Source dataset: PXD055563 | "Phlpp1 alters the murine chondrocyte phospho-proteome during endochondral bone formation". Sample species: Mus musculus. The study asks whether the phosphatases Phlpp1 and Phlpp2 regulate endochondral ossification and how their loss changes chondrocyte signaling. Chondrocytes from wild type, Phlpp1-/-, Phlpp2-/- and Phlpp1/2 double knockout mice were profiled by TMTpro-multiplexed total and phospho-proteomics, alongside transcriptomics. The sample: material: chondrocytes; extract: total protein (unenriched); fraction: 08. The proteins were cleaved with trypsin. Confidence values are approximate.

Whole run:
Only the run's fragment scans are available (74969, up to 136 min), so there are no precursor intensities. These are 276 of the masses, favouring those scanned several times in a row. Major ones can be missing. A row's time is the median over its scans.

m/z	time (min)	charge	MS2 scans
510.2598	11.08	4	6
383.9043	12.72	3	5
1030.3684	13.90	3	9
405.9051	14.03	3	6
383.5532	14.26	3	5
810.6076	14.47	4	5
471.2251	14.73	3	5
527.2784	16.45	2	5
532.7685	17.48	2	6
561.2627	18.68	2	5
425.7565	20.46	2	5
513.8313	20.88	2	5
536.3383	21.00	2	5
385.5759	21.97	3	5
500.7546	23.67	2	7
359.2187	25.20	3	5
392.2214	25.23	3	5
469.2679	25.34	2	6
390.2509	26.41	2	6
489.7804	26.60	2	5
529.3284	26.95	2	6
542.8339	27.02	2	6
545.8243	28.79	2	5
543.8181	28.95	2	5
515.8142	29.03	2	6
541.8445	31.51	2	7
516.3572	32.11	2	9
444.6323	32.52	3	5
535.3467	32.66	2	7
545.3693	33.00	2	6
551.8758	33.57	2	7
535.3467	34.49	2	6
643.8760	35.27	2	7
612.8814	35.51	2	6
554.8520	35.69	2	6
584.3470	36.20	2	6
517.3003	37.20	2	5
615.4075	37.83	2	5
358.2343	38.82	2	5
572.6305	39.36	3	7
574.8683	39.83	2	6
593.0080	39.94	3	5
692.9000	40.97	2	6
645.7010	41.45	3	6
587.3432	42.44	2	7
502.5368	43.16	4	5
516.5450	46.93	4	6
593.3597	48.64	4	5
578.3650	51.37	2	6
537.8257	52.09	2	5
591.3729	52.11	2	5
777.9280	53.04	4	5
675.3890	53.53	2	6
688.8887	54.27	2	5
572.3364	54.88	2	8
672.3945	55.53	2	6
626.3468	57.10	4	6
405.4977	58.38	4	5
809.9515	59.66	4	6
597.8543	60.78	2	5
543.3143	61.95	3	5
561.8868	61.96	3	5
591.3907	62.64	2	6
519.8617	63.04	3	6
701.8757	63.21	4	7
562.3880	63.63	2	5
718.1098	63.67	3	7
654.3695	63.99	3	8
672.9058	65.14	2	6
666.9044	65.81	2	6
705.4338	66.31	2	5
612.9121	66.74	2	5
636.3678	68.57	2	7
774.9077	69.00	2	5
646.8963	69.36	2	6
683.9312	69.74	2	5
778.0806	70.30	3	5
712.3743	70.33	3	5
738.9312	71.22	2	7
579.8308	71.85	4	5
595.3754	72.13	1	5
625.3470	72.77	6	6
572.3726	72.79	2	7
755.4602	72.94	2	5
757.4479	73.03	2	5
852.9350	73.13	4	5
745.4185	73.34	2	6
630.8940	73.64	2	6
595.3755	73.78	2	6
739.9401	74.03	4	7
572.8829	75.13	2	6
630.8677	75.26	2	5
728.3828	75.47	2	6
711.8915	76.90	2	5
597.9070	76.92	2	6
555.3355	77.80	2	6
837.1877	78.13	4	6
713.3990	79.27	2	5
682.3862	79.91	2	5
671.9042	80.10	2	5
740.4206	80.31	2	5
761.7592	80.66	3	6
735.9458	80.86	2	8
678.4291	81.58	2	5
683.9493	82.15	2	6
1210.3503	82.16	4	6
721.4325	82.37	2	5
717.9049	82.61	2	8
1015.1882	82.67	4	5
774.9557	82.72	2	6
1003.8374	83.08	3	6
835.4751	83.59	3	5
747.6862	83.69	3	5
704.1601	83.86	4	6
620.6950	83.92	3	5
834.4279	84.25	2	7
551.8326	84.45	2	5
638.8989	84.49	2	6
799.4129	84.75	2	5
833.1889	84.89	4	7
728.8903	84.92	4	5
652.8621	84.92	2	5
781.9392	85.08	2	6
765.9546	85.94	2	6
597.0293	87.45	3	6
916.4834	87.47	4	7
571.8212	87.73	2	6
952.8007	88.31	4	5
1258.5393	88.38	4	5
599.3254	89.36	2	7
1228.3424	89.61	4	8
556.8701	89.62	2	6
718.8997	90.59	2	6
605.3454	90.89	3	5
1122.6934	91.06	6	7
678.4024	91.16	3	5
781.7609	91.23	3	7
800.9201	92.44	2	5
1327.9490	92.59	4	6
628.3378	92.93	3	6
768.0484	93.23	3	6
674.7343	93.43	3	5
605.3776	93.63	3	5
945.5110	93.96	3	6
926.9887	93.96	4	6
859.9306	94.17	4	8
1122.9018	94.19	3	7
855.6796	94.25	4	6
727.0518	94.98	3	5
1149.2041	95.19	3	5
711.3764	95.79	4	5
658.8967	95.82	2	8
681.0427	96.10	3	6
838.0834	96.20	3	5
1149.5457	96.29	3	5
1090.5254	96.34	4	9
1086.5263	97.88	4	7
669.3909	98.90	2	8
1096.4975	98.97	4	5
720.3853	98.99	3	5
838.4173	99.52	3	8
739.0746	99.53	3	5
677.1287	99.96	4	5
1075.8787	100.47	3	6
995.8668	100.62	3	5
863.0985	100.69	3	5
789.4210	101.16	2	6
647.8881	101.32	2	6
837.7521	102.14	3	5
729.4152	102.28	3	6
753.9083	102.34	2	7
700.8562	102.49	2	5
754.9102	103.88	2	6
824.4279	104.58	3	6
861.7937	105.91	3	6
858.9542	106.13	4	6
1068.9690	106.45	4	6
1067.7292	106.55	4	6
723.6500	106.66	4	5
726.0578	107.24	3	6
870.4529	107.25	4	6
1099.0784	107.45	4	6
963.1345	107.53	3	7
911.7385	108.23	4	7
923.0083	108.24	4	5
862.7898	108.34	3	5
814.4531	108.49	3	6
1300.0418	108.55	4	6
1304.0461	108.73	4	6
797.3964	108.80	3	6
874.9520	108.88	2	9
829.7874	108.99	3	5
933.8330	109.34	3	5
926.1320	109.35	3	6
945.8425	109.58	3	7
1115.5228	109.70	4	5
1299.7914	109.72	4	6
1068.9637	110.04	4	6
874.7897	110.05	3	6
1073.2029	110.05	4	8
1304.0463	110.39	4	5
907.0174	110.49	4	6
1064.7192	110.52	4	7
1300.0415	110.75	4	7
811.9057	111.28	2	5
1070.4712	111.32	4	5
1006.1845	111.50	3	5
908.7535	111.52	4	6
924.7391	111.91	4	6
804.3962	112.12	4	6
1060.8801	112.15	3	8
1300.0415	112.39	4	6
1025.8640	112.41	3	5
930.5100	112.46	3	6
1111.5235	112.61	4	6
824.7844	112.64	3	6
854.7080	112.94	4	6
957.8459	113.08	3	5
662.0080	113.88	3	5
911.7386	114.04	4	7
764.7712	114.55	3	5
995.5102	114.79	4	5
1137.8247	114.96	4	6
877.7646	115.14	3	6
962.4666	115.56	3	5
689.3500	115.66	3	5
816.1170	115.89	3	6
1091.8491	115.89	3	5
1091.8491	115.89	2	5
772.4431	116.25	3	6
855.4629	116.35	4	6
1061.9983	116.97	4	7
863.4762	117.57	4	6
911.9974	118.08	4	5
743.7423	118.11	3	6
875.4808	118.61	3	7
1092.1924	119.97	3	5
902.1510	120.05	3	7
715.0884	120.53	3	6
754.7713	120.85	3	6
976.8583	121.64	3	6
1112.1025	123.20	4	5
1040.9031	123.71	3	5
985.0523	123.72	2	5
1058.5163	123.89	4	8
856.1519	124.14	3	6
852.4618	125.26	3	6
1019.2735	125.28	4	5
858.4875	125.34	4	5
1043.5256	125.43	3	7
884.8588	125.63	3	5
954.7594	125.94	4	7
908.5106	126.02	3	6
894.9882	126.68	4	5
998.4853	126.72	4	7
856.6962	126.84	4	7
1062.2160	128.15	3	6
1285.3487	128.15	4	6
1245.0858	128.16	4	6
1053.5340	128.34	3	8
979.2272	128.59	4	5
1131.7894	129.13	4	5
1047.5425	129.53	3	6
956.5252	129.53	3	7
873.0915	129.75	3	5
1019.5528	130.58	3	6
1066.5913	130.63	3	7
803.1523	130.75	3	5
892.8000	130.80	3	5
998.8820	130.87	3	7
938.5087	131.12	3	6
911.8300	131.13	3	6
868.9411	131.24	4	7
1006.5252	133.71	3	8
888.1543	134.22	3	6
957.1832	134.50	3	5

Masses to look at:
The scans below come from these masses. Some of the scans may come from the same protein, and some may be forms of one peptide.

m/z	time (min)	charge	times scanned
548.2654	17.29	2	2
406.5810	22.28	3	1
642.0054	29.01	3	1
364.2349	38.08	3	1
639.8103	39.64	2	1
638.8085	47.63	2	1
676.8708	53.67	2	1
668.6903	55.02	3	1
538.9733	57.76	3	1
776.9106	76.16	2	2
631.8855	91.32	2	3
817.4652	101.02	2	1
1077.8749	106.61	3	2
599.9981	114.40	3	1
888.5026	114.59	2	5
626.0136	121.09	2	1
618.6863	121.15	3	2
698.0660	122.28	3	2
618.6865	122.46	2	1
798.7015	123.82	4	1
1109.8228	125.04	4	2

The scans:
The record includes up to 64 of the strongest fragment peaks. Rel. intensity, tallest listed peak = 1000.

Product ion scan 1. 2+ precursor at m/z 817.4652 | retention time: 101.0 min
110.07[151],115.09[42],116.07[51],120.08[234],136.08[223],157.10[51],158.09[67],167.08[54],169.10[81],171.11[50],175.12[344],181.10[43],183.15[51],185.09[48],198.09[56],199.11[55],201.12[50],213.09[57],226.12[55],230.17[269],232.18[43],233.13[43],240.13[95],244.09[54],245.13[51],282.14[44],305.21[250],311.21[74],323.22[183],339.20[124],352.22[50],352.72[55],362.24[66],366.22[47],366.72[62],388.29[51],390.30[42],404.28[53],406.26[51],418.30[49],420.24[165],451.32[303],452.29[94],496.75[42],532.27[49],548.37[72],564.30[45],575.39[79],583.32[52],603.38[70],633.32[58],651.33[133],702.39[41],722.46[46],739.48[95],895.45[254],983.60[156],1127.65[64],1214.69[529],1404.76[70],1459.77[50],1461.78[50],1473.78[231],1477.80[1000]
Top hit: [TMTpro]-DSGSPFPAAVILR
Chance of being right: 99%
Ions assigned:
y1: 175.12
y7: 739.48
y9: 983.60
y11: 1127.65
y12: 1214.69
b1: 420.24
b3: 564.30
b4: 651.33
b6: 895.45
y1-NH3: 158.09
y7-NH3: 722.46
b4-H2O: 633.32
PAA internal: 240.13
PAAV internal: 339.20
PAAVI internal: 452.29
PFPAAV internal: 583.32
F immonium: 120.08
intact tag: 305.21

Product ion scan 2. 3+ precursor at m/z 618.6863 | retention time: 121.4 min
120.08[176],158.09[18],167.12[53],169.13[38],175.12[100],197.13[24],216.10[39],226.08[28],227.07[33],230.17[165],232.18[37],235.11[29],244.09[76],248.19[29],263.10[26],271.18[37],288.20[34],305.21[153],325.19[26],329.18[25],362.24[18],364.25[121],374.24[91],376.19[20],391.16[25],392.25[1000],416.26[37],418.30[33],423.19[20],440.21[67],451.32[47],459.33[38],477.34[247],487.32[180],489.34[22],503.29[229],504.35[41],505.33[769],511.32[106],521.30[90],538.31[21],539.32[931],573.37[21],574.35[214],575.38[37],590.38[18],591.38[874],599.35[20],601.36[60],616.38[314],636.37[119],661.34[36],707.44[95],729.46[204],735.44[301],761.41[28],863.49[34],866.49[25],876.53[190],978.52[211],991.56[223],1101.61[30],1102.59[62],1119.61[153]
Top hit: [TMTpro]-SFPVQDFLLSQLR
Chance of being right: 99%
Ions assigned:
y1: 175.12
y2: 288.20
y3: 416.26
y4: 503.29
y5: 616.38
y6: 729.46
y7: 876.53
y8: 991.56
y9: 1119.61
b1: 392.25
b2: 539.32
b3: 636.37
b4: 735.44
b5: 863.49
b6: 978.52
y1-NH3: 158.09
y2-NH3: 271.18
y5-NH3: 599.35
y9-H2O: 1101.61
y9-NH3: 1102.59
b2-H2O: 521.30
a1: 364.25
a2: 511.32
a4: 707.44
PV-CO internal: 169.13
PV internal: 197.13
SQ internal: 216.10
DF-CO internal: 235.11
QD internal: 244.09
DF internal: 263.10
PVQ internal: 325.19
LSQ internal: 329.18
DFL internal: 376.19
QDF internal: 391.16
PVQD internal: 440.21
F immonium: 120.08
intact tag: 305.21

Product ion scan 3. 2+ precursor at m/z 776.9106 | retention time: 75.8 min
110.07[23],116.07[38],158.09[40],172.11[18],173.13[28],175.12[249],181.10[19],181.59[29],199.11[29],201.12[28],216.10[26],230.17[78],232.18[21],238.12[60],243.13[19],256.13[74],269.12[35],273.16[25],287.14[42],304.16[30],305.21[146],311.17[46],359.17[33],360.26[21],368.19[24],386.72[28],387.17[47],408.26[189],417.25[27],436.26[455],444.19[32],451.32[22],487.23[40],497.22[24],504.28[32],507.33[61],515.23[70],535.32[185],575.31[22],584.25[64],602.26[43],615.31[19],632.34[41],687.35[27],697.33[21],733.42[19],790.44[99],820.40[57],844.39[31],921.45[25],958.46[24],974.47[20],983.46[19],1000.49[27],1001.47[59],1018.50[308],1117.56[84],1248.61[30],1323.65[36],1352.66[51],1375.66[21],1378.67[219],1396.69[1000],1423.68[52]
Top hit: [TMTpro]-MVPTGMGASLER
Chance of being right: 99%
Ions assigned:
y1: 175.12
y2: 304.16
y3: 417.25
y4: 504.28
y5: 575.31
y6: 632.34
y8: 820.40
y9: 921.45
y10: 1018.50
y11: 1117.56
b1: 436.26
b2: 535.32
b4: 733.42
b5: 790.44
y1-NH3: 158.09
y2-NH3: 287.14
y6-NH3: 615.31
y10-H2O: 1000.49
y10-NH3: 1001.47
a1: 408.26
a2: 507.33
SL-CO internal: 173.13
PT-H2O internal: 181.10
PT internal: 199.11
SL internal: 201.12
GAS internal: 216.10
PTG-H2O internal: 238.12
LE internal: 243.13
PTG internal: 256.13
PTGM internal: 387.17
PTGMG internal: 444.19
PTGMGA internal: 515.23
intact tag: 305.21

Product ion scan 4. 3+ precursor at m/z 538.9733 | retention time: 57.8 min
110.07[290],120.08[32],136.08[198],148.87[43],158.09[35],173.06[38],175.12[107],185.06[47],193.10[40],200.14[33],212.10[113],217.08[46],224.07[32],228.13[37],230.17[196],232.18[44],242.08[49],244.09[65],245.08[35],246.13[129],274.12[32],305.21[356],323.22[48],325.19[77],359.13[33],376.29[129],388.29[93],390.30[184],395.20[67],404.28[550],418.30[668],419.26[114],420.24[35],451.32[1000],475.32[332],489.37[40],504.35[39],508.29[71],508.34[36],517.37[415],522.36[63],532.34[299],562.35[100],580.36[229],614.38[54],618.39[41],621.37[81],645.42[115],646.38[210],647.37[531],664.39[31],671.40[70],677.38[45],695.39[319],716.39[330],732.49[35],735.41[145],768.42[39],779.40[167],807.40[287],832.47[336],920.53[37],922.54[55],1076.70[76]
Top hit: [TMTpro]-NLNHPNIIGYR
Chance of being right: 99%
Ions assigned:
y1: 175.12
y3: 395.20
y4: 508.29
y5: 621.37
y6: 735.41
y7: 832.47
b1: 419.26
b2: 532.34
b3: 646.38
y1-NH3: 158.09
a2: 504.35
a3: 618.39
PNI internal: 325.19
H immonium: 110.07
Y immonium: 136.08
intact tag: 305.21

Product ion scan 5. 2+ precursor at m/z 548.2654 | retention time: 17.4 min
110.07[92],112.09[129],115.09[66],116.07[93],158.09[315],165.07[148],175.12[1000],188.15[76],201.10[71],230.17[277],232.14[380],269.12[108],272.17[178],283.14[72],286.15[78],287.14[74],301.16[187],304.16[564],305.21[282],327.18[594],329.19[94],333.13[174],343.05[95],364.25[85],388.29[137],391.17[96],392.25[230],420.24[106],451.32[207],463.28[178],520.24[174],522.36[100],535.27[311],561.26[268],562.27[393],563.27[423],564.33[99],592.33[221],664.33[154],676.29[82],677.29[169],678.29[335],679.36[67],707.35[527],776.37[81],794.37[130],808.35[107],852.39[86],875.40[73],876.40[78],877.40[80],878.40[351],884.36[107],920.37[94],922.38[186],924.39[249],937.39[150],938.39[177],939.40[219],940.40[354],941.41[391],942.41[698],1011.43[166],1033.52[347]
Top hit: [TMTpro]-DDAGEER
Chance of being right: 90%
Ions assigned:
y1: 175.12
y2: 304.16
y5: 561.26
y6: 676.29
b1: 420.24
b2: 535.27
y1-NH3: 158.09
y2-H2O: 286.15
y2-NH3: 287.14
a1: 392.25
R-NH3 immonium: 112.09
intact tag: 305.21

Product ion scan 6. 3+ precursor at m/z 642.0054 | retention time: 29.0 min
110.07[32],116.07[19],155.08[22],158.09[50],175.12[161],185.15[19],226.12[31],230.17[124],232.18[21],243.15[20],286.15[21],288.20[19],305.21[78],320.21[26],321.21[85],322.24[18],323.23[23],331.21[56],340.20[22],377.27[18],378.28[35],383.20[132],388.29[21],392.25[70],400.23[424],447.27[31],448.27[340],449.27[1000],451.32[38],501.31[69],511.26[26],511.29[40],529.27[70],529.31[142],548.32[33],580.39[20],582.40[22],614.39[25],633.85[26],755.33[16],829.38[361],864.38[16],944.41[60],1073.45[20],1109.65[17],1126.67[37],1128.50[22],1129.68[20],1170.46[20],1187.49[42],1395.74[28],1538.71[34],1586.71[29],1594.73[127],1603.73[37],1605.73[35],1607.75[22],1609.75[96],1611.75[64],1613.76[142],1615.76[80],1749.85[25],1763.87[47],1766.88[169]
Top hit: [TMTpro]-K[TMTpro]NEDGNEEPGAR
Chance of being right: 99%
Ions assigned:
y1: 175.12
y4: 400.23
y5: 529.27
y8: 829.38
y9: 944.41
y10: 1073.45
y11: 1187.49
b4^2: 548.32
b6^2: 633.85
b7: 1395.74
y1-NH3: 158.09
y3-NH3: 286.15
y4-NH3: 383.20
y5-H2O: 511.26
y7-NH3: 755.33
y11-NH3: 1170.46
PGA internal: 226.12
intact tag: 305.21

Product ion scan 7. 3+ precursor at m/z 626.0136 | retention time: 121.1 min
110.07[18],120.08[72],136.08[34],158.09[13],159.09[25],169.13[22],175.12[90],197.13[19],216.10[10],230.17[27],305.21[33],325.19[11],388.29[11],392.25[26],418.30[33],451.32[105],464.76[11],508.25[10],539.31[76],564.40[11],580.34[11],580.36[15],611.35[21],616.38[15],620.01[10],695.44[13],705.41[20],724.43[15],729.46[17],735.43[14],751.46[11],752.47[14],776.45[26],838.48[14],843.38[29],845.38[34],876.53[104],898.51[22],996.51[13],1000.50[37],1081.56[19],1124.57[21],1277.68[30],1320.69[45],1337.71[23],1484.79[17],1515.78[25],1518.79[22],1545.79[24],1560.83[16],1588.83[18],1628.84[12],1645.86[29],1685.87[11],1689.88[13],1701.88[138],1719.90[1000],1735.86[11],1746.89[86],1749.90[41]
Against scan 2, the neutral mass is about 21.98 Da heavier. Shared peaks include scan 2's b1, b2, b4, y1, y5, y6 and y7. Moved by the same mass: scan 2's b6 to 1000.50.
Top hit: [TMTpro]-SFPVQDFLLSQLR and a sodium ion in place of a proton (+21.982 Da), position not fixed by the fragments
Chance of being right: 90%
Ions assigned:
y1: 175.12
y5: 616.38
y6: 729.46
y7: 876.53
y11: 1337.71
y12: 1484.79
b1: 392.25
b2: 539.31
b4: 735.43
b6: 1000.50
b11: 1588.83
y1-NH3: 158.09
y8-NH3: 996.51
y9-NH3: 1124.57
y11-NH3: 1320.69
a11: 1560.83
precursor-H2O^3: 620.01
PVQ internal: 325.19
F immonium: 120.08
intact tag: 305.21

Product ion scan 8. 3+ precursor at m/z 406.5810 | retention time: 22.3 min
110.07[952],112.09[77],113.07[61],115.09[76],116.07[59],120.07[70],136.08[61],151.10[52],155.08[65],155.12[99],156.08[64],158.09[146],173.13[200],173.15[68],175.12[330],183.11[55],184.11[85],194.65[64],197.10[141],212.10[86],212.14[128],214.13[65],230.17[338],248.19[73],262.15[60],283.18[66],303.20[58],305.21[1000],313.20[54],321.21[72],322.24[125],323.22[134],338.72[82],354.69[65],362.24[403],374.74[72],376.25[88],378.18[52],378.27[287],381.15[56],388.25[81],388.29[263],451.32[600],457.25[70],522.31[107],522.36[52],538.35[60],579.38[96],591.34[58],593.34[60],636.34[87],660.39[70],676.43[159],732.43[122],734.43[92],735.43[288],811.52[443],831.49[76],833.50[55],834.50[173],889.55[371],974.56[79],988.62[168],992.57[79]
Top hit: AGTVGRPGAK[TMTpro]
Chance of being right: 99%
Ions assigned:
y1: 451.32
y2: 522.36
y3: 579.38
y4: 676.43
y4^2: 338.72
y6: 889.55
y7: 988.62
b3-H2O: 212.10
R-NH3 immonium: 112.09
intact tag: 305.21

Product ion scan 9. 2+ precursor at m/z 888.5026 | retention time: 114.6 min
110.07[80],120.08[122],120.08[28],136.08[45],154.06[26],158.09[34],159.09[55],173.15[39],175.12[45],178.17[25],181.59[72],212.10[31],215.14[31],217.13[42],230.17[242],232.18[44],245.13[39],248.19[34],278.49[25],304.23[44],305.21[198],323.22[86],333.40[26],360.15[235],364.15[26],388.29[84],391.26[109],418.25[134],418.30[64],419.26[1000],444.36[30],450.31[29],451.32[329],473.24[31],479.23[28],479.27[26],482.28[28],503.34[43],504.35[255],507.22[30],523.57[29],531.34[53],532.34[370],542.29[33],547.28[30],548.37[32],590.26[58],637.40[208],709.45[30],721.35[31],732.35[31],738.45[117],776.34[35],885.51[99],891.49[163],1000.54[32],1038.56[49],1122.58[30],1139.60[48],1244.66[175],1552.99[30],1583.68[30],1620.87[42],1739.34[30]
Top hit: [TMTpro]-NLPFDFTWK[TMTpro]
Chance of being right: 99%
Ions assigned:
y1: 451.32
y2: 637.40
y3: 738.45
y4: 885.51
y5: 1000.54
y7: 1244.66
b1: 419.26
b2: 532.34
b5: 891.49
b6: 1038.56
b7: 1139.60
b7-NH3: 1122.58
a1: 391.26
a2: 504.35
PF-CO internal: 217.13
PF internal: 245.13
PFD internal: 360.15
DFT internal: 364.15
LPFD internal: 473.24
PFDF internal: 507.22
F immonium: 120.08
W immonium: 159.09
intact tag: 305.21

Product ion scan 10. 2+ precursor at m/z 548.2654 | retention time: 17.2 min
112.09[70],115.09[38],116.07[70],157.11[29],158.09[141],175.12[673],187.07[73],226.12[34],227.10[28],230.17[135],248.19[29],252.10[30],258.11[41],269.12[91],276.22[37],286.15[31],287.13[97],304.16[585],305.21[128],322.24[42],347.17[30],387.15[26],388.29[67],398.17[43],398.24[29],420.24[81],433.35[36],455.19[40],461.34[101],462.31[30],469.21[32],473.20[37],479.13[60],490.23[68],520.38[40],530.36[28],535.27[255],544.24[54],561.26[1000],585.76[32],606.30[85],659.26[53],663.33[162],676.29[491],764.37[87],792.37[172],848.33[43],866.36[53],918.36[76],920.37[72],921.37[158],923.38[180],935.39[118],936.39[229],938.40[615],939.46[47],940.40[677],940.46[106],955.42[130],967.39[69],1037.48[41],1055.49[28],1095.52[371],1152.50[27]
The same precursor as scan 5 and at about the same time. The peaks in common include that scan's b1, b2, y1, y2, y5 and y6.
Top hit: [TMTpro]-DDAGEER
Chance of being right: 99%
Ions assigned:
y1: 175.12
y2: 304.16
y4: 490.23
y5: 561.26
y6: 676.29
b1: 420.24
b2: 535.27
b3: 606.30
b4: 663.33
b5: 792.37
y1-H2O: 157.11
y1-NH3: 158.09
y2-H2O: 286.15
y2-NH3: 287.13
y4-NH3: 473.20
y5-NH3: 544.24
y6-NH3: 659.26
a5: 764.37
precursor: 1095.52
DA internal: 187.07
AGE internal: 258.11
AGEE internal: 387.15
R-NH3 immonium: 112.09
intact tag: 305.21

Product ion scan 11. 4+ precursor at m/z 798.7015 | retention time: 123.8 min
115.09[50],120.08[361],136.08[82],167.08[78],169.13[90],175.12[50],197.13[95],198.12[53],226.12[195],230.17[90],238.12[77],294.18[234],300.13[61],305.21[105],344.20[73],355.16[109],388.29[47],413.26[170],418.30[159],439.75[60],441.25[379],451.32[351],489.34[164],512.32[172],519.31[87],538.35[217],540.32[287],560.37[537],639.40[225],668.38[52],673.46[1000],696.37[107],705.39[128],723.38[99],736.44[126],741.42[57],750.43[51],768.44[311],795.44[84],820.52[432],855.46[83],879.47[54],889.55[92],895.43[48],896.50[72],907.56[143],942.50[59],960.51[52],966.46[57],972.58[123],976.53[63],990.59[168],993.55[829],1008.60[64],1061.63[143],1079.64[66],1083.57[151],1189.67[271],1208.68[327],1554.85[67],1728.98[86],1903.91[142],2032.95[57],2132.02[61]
Top hit: [TMTpro]-LAALFSTAEPSAPPVFVPVPQETSK[TMTpro]
Chance of being right: 99%
Ions assigned:
y1: 451.32
y2: 538.35
y3: 639.40
y4: 768.44
y5: 896.50
y6: 993.55
y8: 1189.67
y13: 1728.98
b1: 418.30
b2: 489.34
b3: 560.37
b4: 673.46
b5: 820.52
b6: 907.56
b7: 1008.60
b8: 1079.64
b9: 1208.68
y4-H2O: 750.43
y5-NH3: 879.47
y5-H2O^2: 439.75
y6-NH3: 976.53
b6-H2O: 889.55
b7-H2O: 990.59
b8-H2O: 1061.63
PV-CO internal: 169.13
PV internal: 197.13
PQ-CO internal: 198.12
PQ internal: 226.12
PPV internal: 294.18
PVF internal: 344.20
PQE internal: 355.16
PPVF internal: 441.25
PPVFV internal: 540.32
F immonium: 120.08
intact tag: 305.21

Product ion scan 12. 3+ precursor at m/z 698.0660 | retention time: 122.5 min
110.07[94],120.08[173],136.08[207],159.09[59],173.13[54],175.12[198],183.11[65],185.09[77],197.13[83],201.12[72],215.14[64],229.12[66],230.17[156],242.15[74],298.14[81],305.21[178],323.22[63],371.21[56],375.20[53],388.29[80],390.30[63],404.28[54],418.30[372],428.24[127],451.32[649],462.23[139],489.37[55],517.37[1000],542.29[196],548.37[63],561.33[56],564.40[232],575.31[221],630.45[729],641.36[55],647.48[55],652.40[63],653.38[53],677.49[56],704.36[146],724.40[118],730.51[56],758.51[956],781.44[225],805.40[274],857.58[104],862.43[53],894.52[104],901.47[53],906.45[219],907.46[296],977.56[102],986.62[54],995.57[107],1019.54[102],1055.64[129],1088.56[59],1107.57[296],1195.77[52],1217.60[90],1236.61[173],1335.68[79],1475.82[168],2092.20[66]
Top hit: [TMTpro]-LVLQVESLTTELSAER
Chance of being right: 99%
Ions assigned:
y1: 175.12
y3: 375.20
y4: 462.23
y5: 575.31
y6: 704.36
y7: 805.40
y8: 906.45
y9: 1019.54
b1: 418.30
b2: 517.37
b3: 630.45
b4: 758.51
b5: 857.58
b6: 986.62
y10-H2O: 1088.56
y11-H2O: 1217.60
b7-H2O: 1055.64
a1: 390.30
a2: 489.37
a4: 730.51
SL-CO internal: 173.13
SL-H2O internal: 183.11
LT-H2O internal: 197.13
SL internal: 201.12
LT internal: 215.14
VE internal: 229.12
LQ internal: 242.15
intact tag: 305.21

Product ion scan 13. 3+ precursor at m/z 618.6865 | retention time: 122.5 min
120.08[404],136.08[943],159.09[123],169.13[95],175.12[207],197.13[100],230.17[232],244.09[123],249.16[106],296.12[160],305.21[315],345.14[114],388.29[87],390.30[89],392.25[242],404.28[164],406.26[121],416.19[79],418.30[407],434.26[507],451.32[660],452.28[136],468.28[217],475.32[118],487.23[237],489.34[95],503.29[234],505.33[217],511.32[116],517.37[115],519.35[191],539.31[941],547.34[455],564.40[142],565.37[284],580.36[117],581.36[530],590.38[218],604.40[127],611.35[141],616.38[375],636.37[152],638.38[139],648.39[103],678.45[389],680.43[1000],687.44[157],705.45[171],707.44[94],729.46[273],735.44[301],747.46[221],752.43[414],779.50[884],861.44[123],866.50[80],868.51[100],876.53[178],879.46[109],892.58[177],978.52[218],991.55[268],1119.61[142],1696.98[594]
Same precursor as scan 2. Shared peaks include scan 2's b6, y1, y4, y5, y6, y7, y8 and y9.
Top hit: [TMTpro]-SFPVQDFLLSQLR
Chance of being right: 99%
Ions assigned:
y1: 175.12
y4: 503.29
y5: 616.38
y6: 729.46
y7: 876.53
y8: 991.55
y9: 1119.61
b1: 392.25
b2: 539.31
b3: 636.37
b4: 735.44
b6: 978.52
a2: 511.32
a4: 707.44
F immonium: 120.08
intact tag: 305.21

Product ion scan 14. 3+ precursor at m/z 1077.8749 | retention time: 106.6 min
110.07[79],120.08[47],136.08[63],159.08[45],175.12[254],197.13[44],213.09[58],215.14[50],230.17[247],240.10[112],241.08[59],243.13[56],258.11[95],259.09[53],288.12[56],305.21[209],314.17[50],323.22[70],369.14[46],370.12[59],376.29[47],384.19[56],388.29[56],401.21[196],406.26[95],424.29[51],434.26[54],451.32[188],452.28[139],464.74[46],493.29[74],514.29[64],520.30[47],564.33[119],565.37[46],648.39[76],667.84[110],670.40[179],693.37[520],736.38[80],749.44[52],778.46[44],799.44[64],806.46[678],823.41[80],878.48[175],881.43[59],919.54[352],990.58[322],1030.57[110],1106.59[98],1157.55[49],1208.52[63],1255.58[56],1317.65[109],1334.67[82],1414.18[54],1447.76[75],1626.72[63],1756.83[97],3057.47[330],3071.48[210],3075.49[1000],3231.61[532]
Top hit: [TMTpro]-TSAELLAVEQELAQEEEEEELRPER
Chance of being right: 99%
Ions assigned:
y1: 175.12
y3: 401.21
y5: 670.40
y6: 799.44
y7^2: 464.74
y14: 1756.83
b1: 406.26
b2: 493.29
b3: 564.33
b4: 693.37
b5: 806.46
b6: 919.54
b7: 990.58
y3-NH3: 384.19
y13-NH3: 1626.72
a5: 778.46
precursor: 3231.61
SA internal: 159.08
EL-CO internal: 215.14
EQ-H2O internal: 240.10
EE-H2O internal: 241.08
EL internal: 243.13
EQ internal: 258.11
EE internal: 259.09
SAE internal: 288.12
AEL internal: 314.17
intact tag: 305.21

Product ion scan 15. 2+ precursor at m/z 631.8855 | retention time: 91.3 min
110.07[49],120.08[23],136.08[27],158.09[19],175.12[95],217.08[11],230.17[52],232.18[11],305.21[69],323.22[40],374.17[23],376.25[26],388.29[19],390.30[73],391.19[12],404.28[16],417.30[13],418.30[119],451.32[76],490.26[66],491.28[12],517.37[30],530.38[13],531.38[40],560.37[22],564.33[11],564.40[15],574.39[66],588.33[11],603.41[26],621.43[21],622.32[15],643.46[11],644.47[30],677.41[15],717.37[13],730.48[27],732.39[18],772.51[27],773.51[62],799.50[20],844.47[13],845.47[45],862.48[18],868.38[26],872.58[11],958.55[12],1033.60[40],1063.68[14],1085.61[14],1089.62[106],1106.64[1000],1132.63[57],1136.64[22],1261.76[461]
Top hit: [TMTpro]-LLLEVSER
Chance of being right: 99%
Ions assigned:
y1: 175.12
y3: 391.19
y4: 490.26
y6: 732.39
y7: 845.47
b1: 418.30
b2: 531.38
b3: 644.47
b4: 773.51
b5: 872.58
y1-NH3: 158.09
y3-NH3: 374.17
a1: 390.30
intact tag: 305.21

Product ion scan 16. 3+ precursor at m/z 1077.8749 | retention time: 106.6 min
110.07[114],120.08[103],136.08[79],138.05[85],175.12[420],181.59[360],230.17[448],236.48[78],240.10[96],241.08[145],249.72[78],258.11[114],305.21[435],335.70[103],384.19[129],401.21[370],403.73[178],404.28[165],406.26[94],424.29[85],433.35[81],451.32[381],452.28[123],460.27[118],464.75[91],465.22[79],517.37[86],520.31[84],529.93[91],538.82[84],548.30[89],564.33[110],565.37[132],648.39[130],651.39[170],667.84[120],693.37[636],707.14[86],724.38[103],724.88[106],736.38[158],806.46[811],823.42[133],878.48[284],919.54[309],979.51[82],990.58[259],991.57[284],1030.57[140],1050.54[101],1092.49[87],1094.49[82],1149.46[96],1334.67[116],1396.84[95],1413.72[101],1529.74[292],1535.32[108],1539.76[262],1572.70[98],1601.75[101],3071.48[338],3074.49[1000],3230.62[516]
The same precursor as scan 14 and at about the same time. Recurring here: that scan's b3, b4, b5, b6, b7, y1, y3 and y7^2.
Top hit: [TMTpro]-TSAELLAVEQELAQEEEEEELRPER
Chance of being right: 90%
Ions assigned:
y1: 175.12
y3: 401.21
y5^2: 335.70
y7^2: 464.75
y12: 1572.70
b1: 406.26
b3: 564.33
b4: 693.37
b5: 806.46
b6: 919.54
b7: 990.58
y3-NH3: 384.19
intact tag: 305.21
b7 iso1: 991.57

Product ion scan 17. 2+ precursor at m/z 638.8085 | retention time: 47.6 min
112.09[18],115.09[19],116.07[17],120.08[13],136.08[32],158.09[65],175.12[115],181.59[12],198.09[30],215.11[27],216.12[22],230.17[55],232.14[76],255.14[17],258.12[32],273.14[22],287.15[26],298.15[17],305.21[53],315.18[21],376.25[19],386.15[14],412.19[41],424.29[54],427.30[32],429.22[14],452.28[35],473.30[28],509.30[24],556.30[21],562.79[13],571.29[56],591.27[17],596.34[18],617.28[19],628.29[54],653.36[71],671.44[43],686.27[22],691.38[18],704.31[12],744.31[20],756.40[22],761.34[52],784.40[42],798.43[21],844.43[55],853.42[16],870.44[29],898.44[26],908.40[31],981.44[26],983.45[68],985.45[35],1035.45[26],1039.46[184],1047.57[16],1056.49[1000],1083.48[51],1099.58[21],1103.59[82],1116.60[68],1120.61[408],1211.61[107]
Top hit: [TMTpro]-FGSGMNM[Oxidation]GR
Chance of being right: 98%
Ions assigned:
y1: 175.12
y2: 232.14
b1: 452.28
b2: 509.30
b3: 596.34
b4: 653.36
b5: 784.40
b6: 898.44
y1-NH3: 158.09
y2-NH3: 215.11
y3-CH4SO: 315.18
y4-CH4SO: 429.22
y6-CH4SO: 617.28
y7-CH4SO: 704.31
y8-CH4SO: 761.34
a1: 424.29
a5: 756.40
a6: 870.44
R-NH3 immonium: 112.09
F immonium: 120.08
intact tag: 305.21

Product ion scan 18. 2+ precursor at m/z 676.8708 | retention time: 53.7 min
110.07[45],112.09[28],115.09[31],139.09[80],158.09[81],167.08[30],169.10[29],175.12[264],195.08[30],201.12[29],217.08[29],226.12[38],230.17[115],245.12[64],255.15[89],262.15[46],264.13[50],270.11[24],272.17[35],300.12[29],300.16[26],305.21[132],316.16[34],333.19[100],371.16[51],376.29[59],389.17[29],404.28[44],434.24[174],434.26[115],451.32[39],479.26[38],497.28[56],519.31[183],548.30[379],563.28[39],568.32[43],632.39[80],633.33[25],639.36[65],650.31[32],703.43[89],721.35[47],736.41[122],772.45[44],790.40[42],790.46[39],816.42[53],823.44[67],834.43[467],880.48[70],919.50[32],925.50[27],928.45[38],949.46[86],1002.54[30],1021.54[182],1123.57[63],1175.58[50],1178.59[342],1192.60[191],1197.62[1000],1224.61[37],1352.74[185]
Top hit: [TMTpro]-VDLASETASR
Chance of being right: 99%
Ions assigned:
y1: 175.12
y2: 262.15
y3: 333.19
y4: 434.24
y5: 563.28
y6: 650.31
y7: 721.35
y8: 834.43
y9: 949.46
b1: 404.28
b2: 519.31
b3: 632.39
b4: 703.43
b5: 790.46
b6: 919.50
y1-NH3: 158.09
y2-NH3: 245.12
y3-NH3: 316.16
y8-H2O: 816.42
b5-H2O: 772.45
b7-H2O: 1002.54
a1: 376.29
precursor: 1352.74
DLA internal: 300.16
ASET internal: 389.17
R-NH3 immonium: 112.09
intact tag: 305.21

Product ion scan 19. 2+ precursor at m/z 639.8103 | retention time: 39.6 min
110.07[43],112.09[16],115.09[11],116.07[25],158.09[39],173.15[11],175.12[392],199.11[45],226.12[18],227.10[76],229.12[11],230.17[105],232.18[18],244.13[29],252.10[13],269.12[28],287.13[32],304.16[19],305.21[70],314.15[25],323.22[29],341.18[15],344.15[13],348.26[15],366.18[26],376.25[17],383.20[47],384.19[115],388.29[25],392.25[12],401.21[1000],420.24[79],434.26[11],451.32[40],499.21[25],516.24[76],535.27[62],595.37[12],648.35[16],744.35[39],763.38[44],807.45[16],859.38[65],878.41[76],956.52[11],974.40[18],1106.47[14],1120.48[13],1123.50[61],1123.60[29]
Top hit: [TMTpro]-N[Deamidated]DLDDPER
Chance of being right: 99%
Ions assigned:
y1: 175.12
y2: 304.16
y3: 401.21
y4: 516.24
y6: 744.35
y7: 859.38
b1: 420.24
b2: 535.27
b3: 648.35
b4: 763.38
b5: 878.41
y1-NH3: 158.09
y2-NH3: 287.13
y3-H2O: 383.20
y3-NH3: 384.19
y4-NH3: 499.21
a1: 392.25
PE-CO internal: 199.11
PE internal: 227.10
DL internal: 229.12
DLD internal: 344.15
R-NH3 immonium: 112.09
intact tag: 305.21

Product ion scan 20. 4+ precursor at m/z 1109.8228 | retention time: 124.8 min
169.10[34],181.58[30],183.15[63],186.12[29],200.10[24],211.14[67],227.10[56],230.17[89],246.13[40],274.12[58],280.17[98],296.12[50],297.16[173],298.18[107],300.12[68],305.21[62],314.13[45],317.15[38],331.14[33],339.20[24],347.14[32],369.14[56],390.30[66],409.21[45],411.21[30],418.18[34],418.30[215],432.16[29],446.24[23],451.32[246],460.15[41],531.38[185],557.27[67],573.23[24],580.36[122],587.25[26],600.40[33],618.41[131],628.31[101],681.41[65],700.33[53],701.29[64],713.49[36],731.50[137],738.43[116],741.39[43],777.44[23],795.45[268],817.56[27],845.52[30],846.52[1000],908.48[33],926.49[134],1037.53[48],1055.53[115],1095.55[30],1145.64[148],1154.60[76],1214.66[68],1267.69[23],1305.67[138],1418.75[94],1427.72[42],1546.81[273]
Top hit: [TMTpro]-IISLDPSDC[Carbamidomethyl]LQPLSMQALPAQPESLC[Carbamidomethyl]IVEMGGTEK[TMTpro]
Chance of being right: 99%
Ions assigned:
y1: 451.32
y2: 580.36
y3: 681.41
y4: 738.43
y5: 795.45
y6: 926.49
y7: 1055.53
y8: 1154.60
y9: 1267.69
y10: 1427.72
b1: 418.30
b2: 531.38
b3: 618.41
b4: 731.50
b5: 846.52
b8: 1145.64
b9: 1305.67
b10: 1418.75
b11: 1546.81
y5-H2O: 777.44
y6-H2O: 908.48
y7-H2O: 1037.53
b3-H2O: 600.40
b4-H2O: 713.49
a1: 390.30
PA internal: 169.10
PL-CO internal: 183.15
QA internal: 200.10
PL internal: 211.14
PE internal: 227.10
C[Carbamidomethyl]L-CO internal: 246.13
C[Carbamidomethyl]L internal: 274.12
PLS-H2O internal: 280.17
PES-H2O internal: 296.12
PAQ internal: 297.16
PLS internal: 298.18
DPS internal: 300.12
PES internal: 314.13
MQA internal: 331.14
LQP internal: 339.20
SMQ internal: 347.14
SMQA internal: 418.18
PSDC[Carbamidomethyl] internal: 460.15
PLSMQ internal: 557.27
PSDC[Carbamidomethyl]L internal: 573.23
PESLC[Carbamidomethyl] internal: 587.25
PLSMQA internal: 628.31
PESLC[Carbamidomethyl]I internal: 700.33
PSDC[Carbamidomethyl]LQ internal: 701.29
intact tag: 305.21

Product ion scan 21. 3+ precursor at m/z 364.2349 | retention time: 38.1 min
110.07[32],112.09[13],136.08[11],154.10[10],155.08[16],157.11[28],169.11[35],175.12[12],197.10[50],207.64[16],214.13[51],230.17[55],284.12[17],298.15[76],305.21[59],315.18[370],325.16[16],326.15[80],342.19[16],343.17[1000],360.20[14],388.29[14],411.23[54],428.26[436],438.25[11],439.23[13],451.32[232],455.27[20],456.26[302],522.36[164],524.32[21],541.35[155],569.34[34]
Top hit: RGEIIAK[TMTpro]
Chance of being right: 99%
Ions assigned:
y1: 451.32
y2: 522.36
b2: 214.13
b3: 343.17
b4: 456.26
b5: 569.34
b2-NH3: 197.10
b3-H2O: 325.16
b3-NH3: 326.15
b4-H2O: 438.25
b4-NH3: 439.23
a3: 315.18
a4: 428.26
a5: 541.35
R-NH3 immonium: 112.09
intact tag: 305.21

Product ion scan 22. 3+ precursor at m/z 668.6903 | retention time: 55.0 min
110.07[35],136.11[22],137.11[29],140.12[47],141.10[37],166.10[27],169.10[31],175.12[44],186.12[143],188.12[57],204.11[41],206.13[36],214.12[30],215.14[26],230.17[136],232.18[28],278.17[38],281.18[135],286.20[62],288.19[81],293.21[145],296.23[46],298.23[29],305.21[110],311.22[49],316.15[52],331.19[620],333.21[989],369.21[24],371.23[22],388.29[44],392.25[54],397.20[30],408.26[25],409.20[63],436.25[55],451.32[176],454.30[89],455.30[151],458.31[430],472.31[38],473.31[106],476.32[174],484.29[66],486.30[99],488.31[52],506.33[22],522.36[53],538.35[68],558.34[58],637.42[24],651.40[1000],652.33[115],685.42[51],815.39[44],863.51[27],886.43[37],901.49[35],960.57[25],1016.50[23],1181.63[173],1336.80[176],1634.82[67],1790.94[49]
Top hit: NVSEELDRTPPEVSK[TMTpro]
Chance of being right: 75%
Lower-ranked matches: other, 25%
Ions assigned:
y1: 451.32
y2: 538.35
y3: 637.42
y5: 863.51
y6: 960.57
y13: 1790.94
b2: 214.12
a2: 186.12
intact tag: 305.21

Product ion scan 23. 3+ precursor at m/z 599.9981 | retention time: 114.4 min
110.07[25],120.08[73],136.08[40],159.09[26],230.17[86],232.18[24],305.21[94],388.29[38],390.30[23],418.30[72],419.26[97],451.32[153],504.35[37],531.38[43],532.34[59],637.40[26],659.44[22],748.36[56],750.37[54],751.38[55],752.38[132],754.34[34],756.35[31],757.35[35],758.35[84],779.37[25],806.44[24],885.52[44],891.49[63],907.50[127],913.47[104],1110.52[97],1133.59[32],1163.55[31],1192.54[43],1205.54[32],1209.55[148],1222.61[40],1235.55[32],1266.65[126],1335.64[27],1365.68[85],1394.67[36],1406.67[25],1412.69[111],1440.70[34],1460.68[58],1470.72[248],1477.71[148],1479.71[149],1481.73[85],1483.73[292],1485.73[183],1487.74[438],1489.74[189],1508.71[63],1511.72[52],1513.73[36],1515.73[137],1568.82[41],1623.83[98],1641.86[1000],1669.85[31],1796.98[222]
Top hit: [TMTpro]-NLPFDFTWK[TMTpro] + a sodium ion in place of a proton (+21.982 Da) (site open)
Chance of being right: 40%
Lower-ranked matches: other, 60%
Ions assigned:
y1: 451.32
y2: 637.40
y4: 885.52
y7: 1266.65
b1: 419.26
b2: 532.34
b5: 913.47
a2: 504.35
F immonium: 120.08
W immonium: 159.09
intact tag: 305.21

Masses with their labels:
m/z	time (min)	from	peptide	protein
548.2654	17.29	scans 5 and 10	[TMTpro]-DDAGEER	Myh14
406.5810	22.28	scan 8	AGTVGRPGAK[TMTpro]	P3h3
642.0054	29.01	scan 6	[TMTpro]-K[TMTpro]NEDGNEEPGAR	Wwc2
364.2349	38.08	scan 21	RGEIIAK[TMTpro]	Hnrnpm
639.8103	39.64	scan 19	[TMTpro]-N[Deamidated]DLDDPER	Sf3b3
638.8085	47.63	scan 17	[TMTpro]-FGSGMNM[Oxidation]GR	Hnrnpm
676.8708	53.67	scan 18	[TMTpro]-VDLASETASR	Rbm34
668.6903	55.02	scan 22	NVSEELDRTPPEVSK[TMTpro] (uncertain)	Sf3b3, if the peptide is right
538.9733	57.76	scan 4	[TMTpro]-NLNHPNIIGYR	Pbk
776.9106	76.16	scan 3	[TMTpro]-MVPTGMGASLER	Hnrnpm
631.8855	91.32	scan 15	[TMTpro]-LLLEVSER	P3h3
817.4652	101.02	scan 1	[TMTpro]-DSGSPFPAAVILR	Pbk
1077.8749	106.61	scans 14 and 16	[TMTpro]-TSAELLAVEQELAQEEEEEELRPER	Wwc2
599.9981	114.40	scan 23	[TMTpro]-NLPFDFTWK[TMTpro] and a sodium ion in place of a proton (+21.982 Da), position not fixed by the fragments (only a guess)	Hnrnpm, if the peptide is right
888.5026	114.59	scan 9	[TMTpro]-NLPFDFTWK[TMTpro]	Hnrnpm
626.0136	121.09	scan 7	[TMTpro]-SFPVQDFLLSQLR, carrying a sodium ion in place of a proton (+21.982 Da) at an undetermined site	P3h3
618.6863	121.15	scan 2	[TMTpro]-SFPVQDFLLSQLR	P3h3
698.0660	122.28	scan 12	[TMTpro]-LVLQVESLTTELSAER	Myh14
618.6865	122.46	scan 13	[TMTpro]-SFPVQDFLLSQLR	P3h3
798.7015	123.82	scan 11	[TMTpro]-LAALFSTAEPSAPPVFVPVPQETSK[TMTpro]	Rbm34
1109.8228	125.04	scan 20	[TMTpro]-IISLDPSDC[Carbamidomethyl]LQPLSMQALPAQPESLC[Carbamidomethyl]IVEMGGTEK[TMTpro]	Sf3b3

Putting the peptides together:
- Scans 1 and 4: 2 peptides of Lymphokine-activated killer T-cell-originated protein kinase (Pbk, Q9JJ78). These scans cover residues 90-100 and 132-144 of its 330 residues.
- Scans 2, 7, 8, 13 and 15: 3 peptides of Prolyl 3-hydroxylase 3 (P3h3, Q8CG70). These scans cover residues 304-316 and 520-537 of its 732 residues.
- Scans 3, 9, 17 and 21: 4 peptides of Heterogeneous nuclear ribonucleoprotein M (Hnrnpm, Q9D0E1). These scans cover residues 362-370, 381-387, 531-542 and 658-666 of its 729 residues. Scan 23 may belong here too.
- Scans 5, 10 and 12: 2 peptides of Myosin-14 (Myh14, Q6URW6). These scans cover residues 1605-1611 and 1783-1798 of its 2000 residues.
- Scans 6, 14 and 16: 2 peptides of Protein WWC2 (Wwc2, Q6NXJ0). These scans cover residues 832-843 and 864-888 of its 1187 residues.
- Scans 11 and 18: 2 peptides of RNA-binding protein 34 (Rbm34, Q8C5L7). These scans cover residues 54-78 and 279-288 of its 442 residues.
- Scans 19 and 20: 2 peptides of Splicing factor 3B subunit 3 (Sf3b3, Q921M3). These scans cover residues 276-283 and 616-650 of its 1217 residues. Scan 22 may belong here too.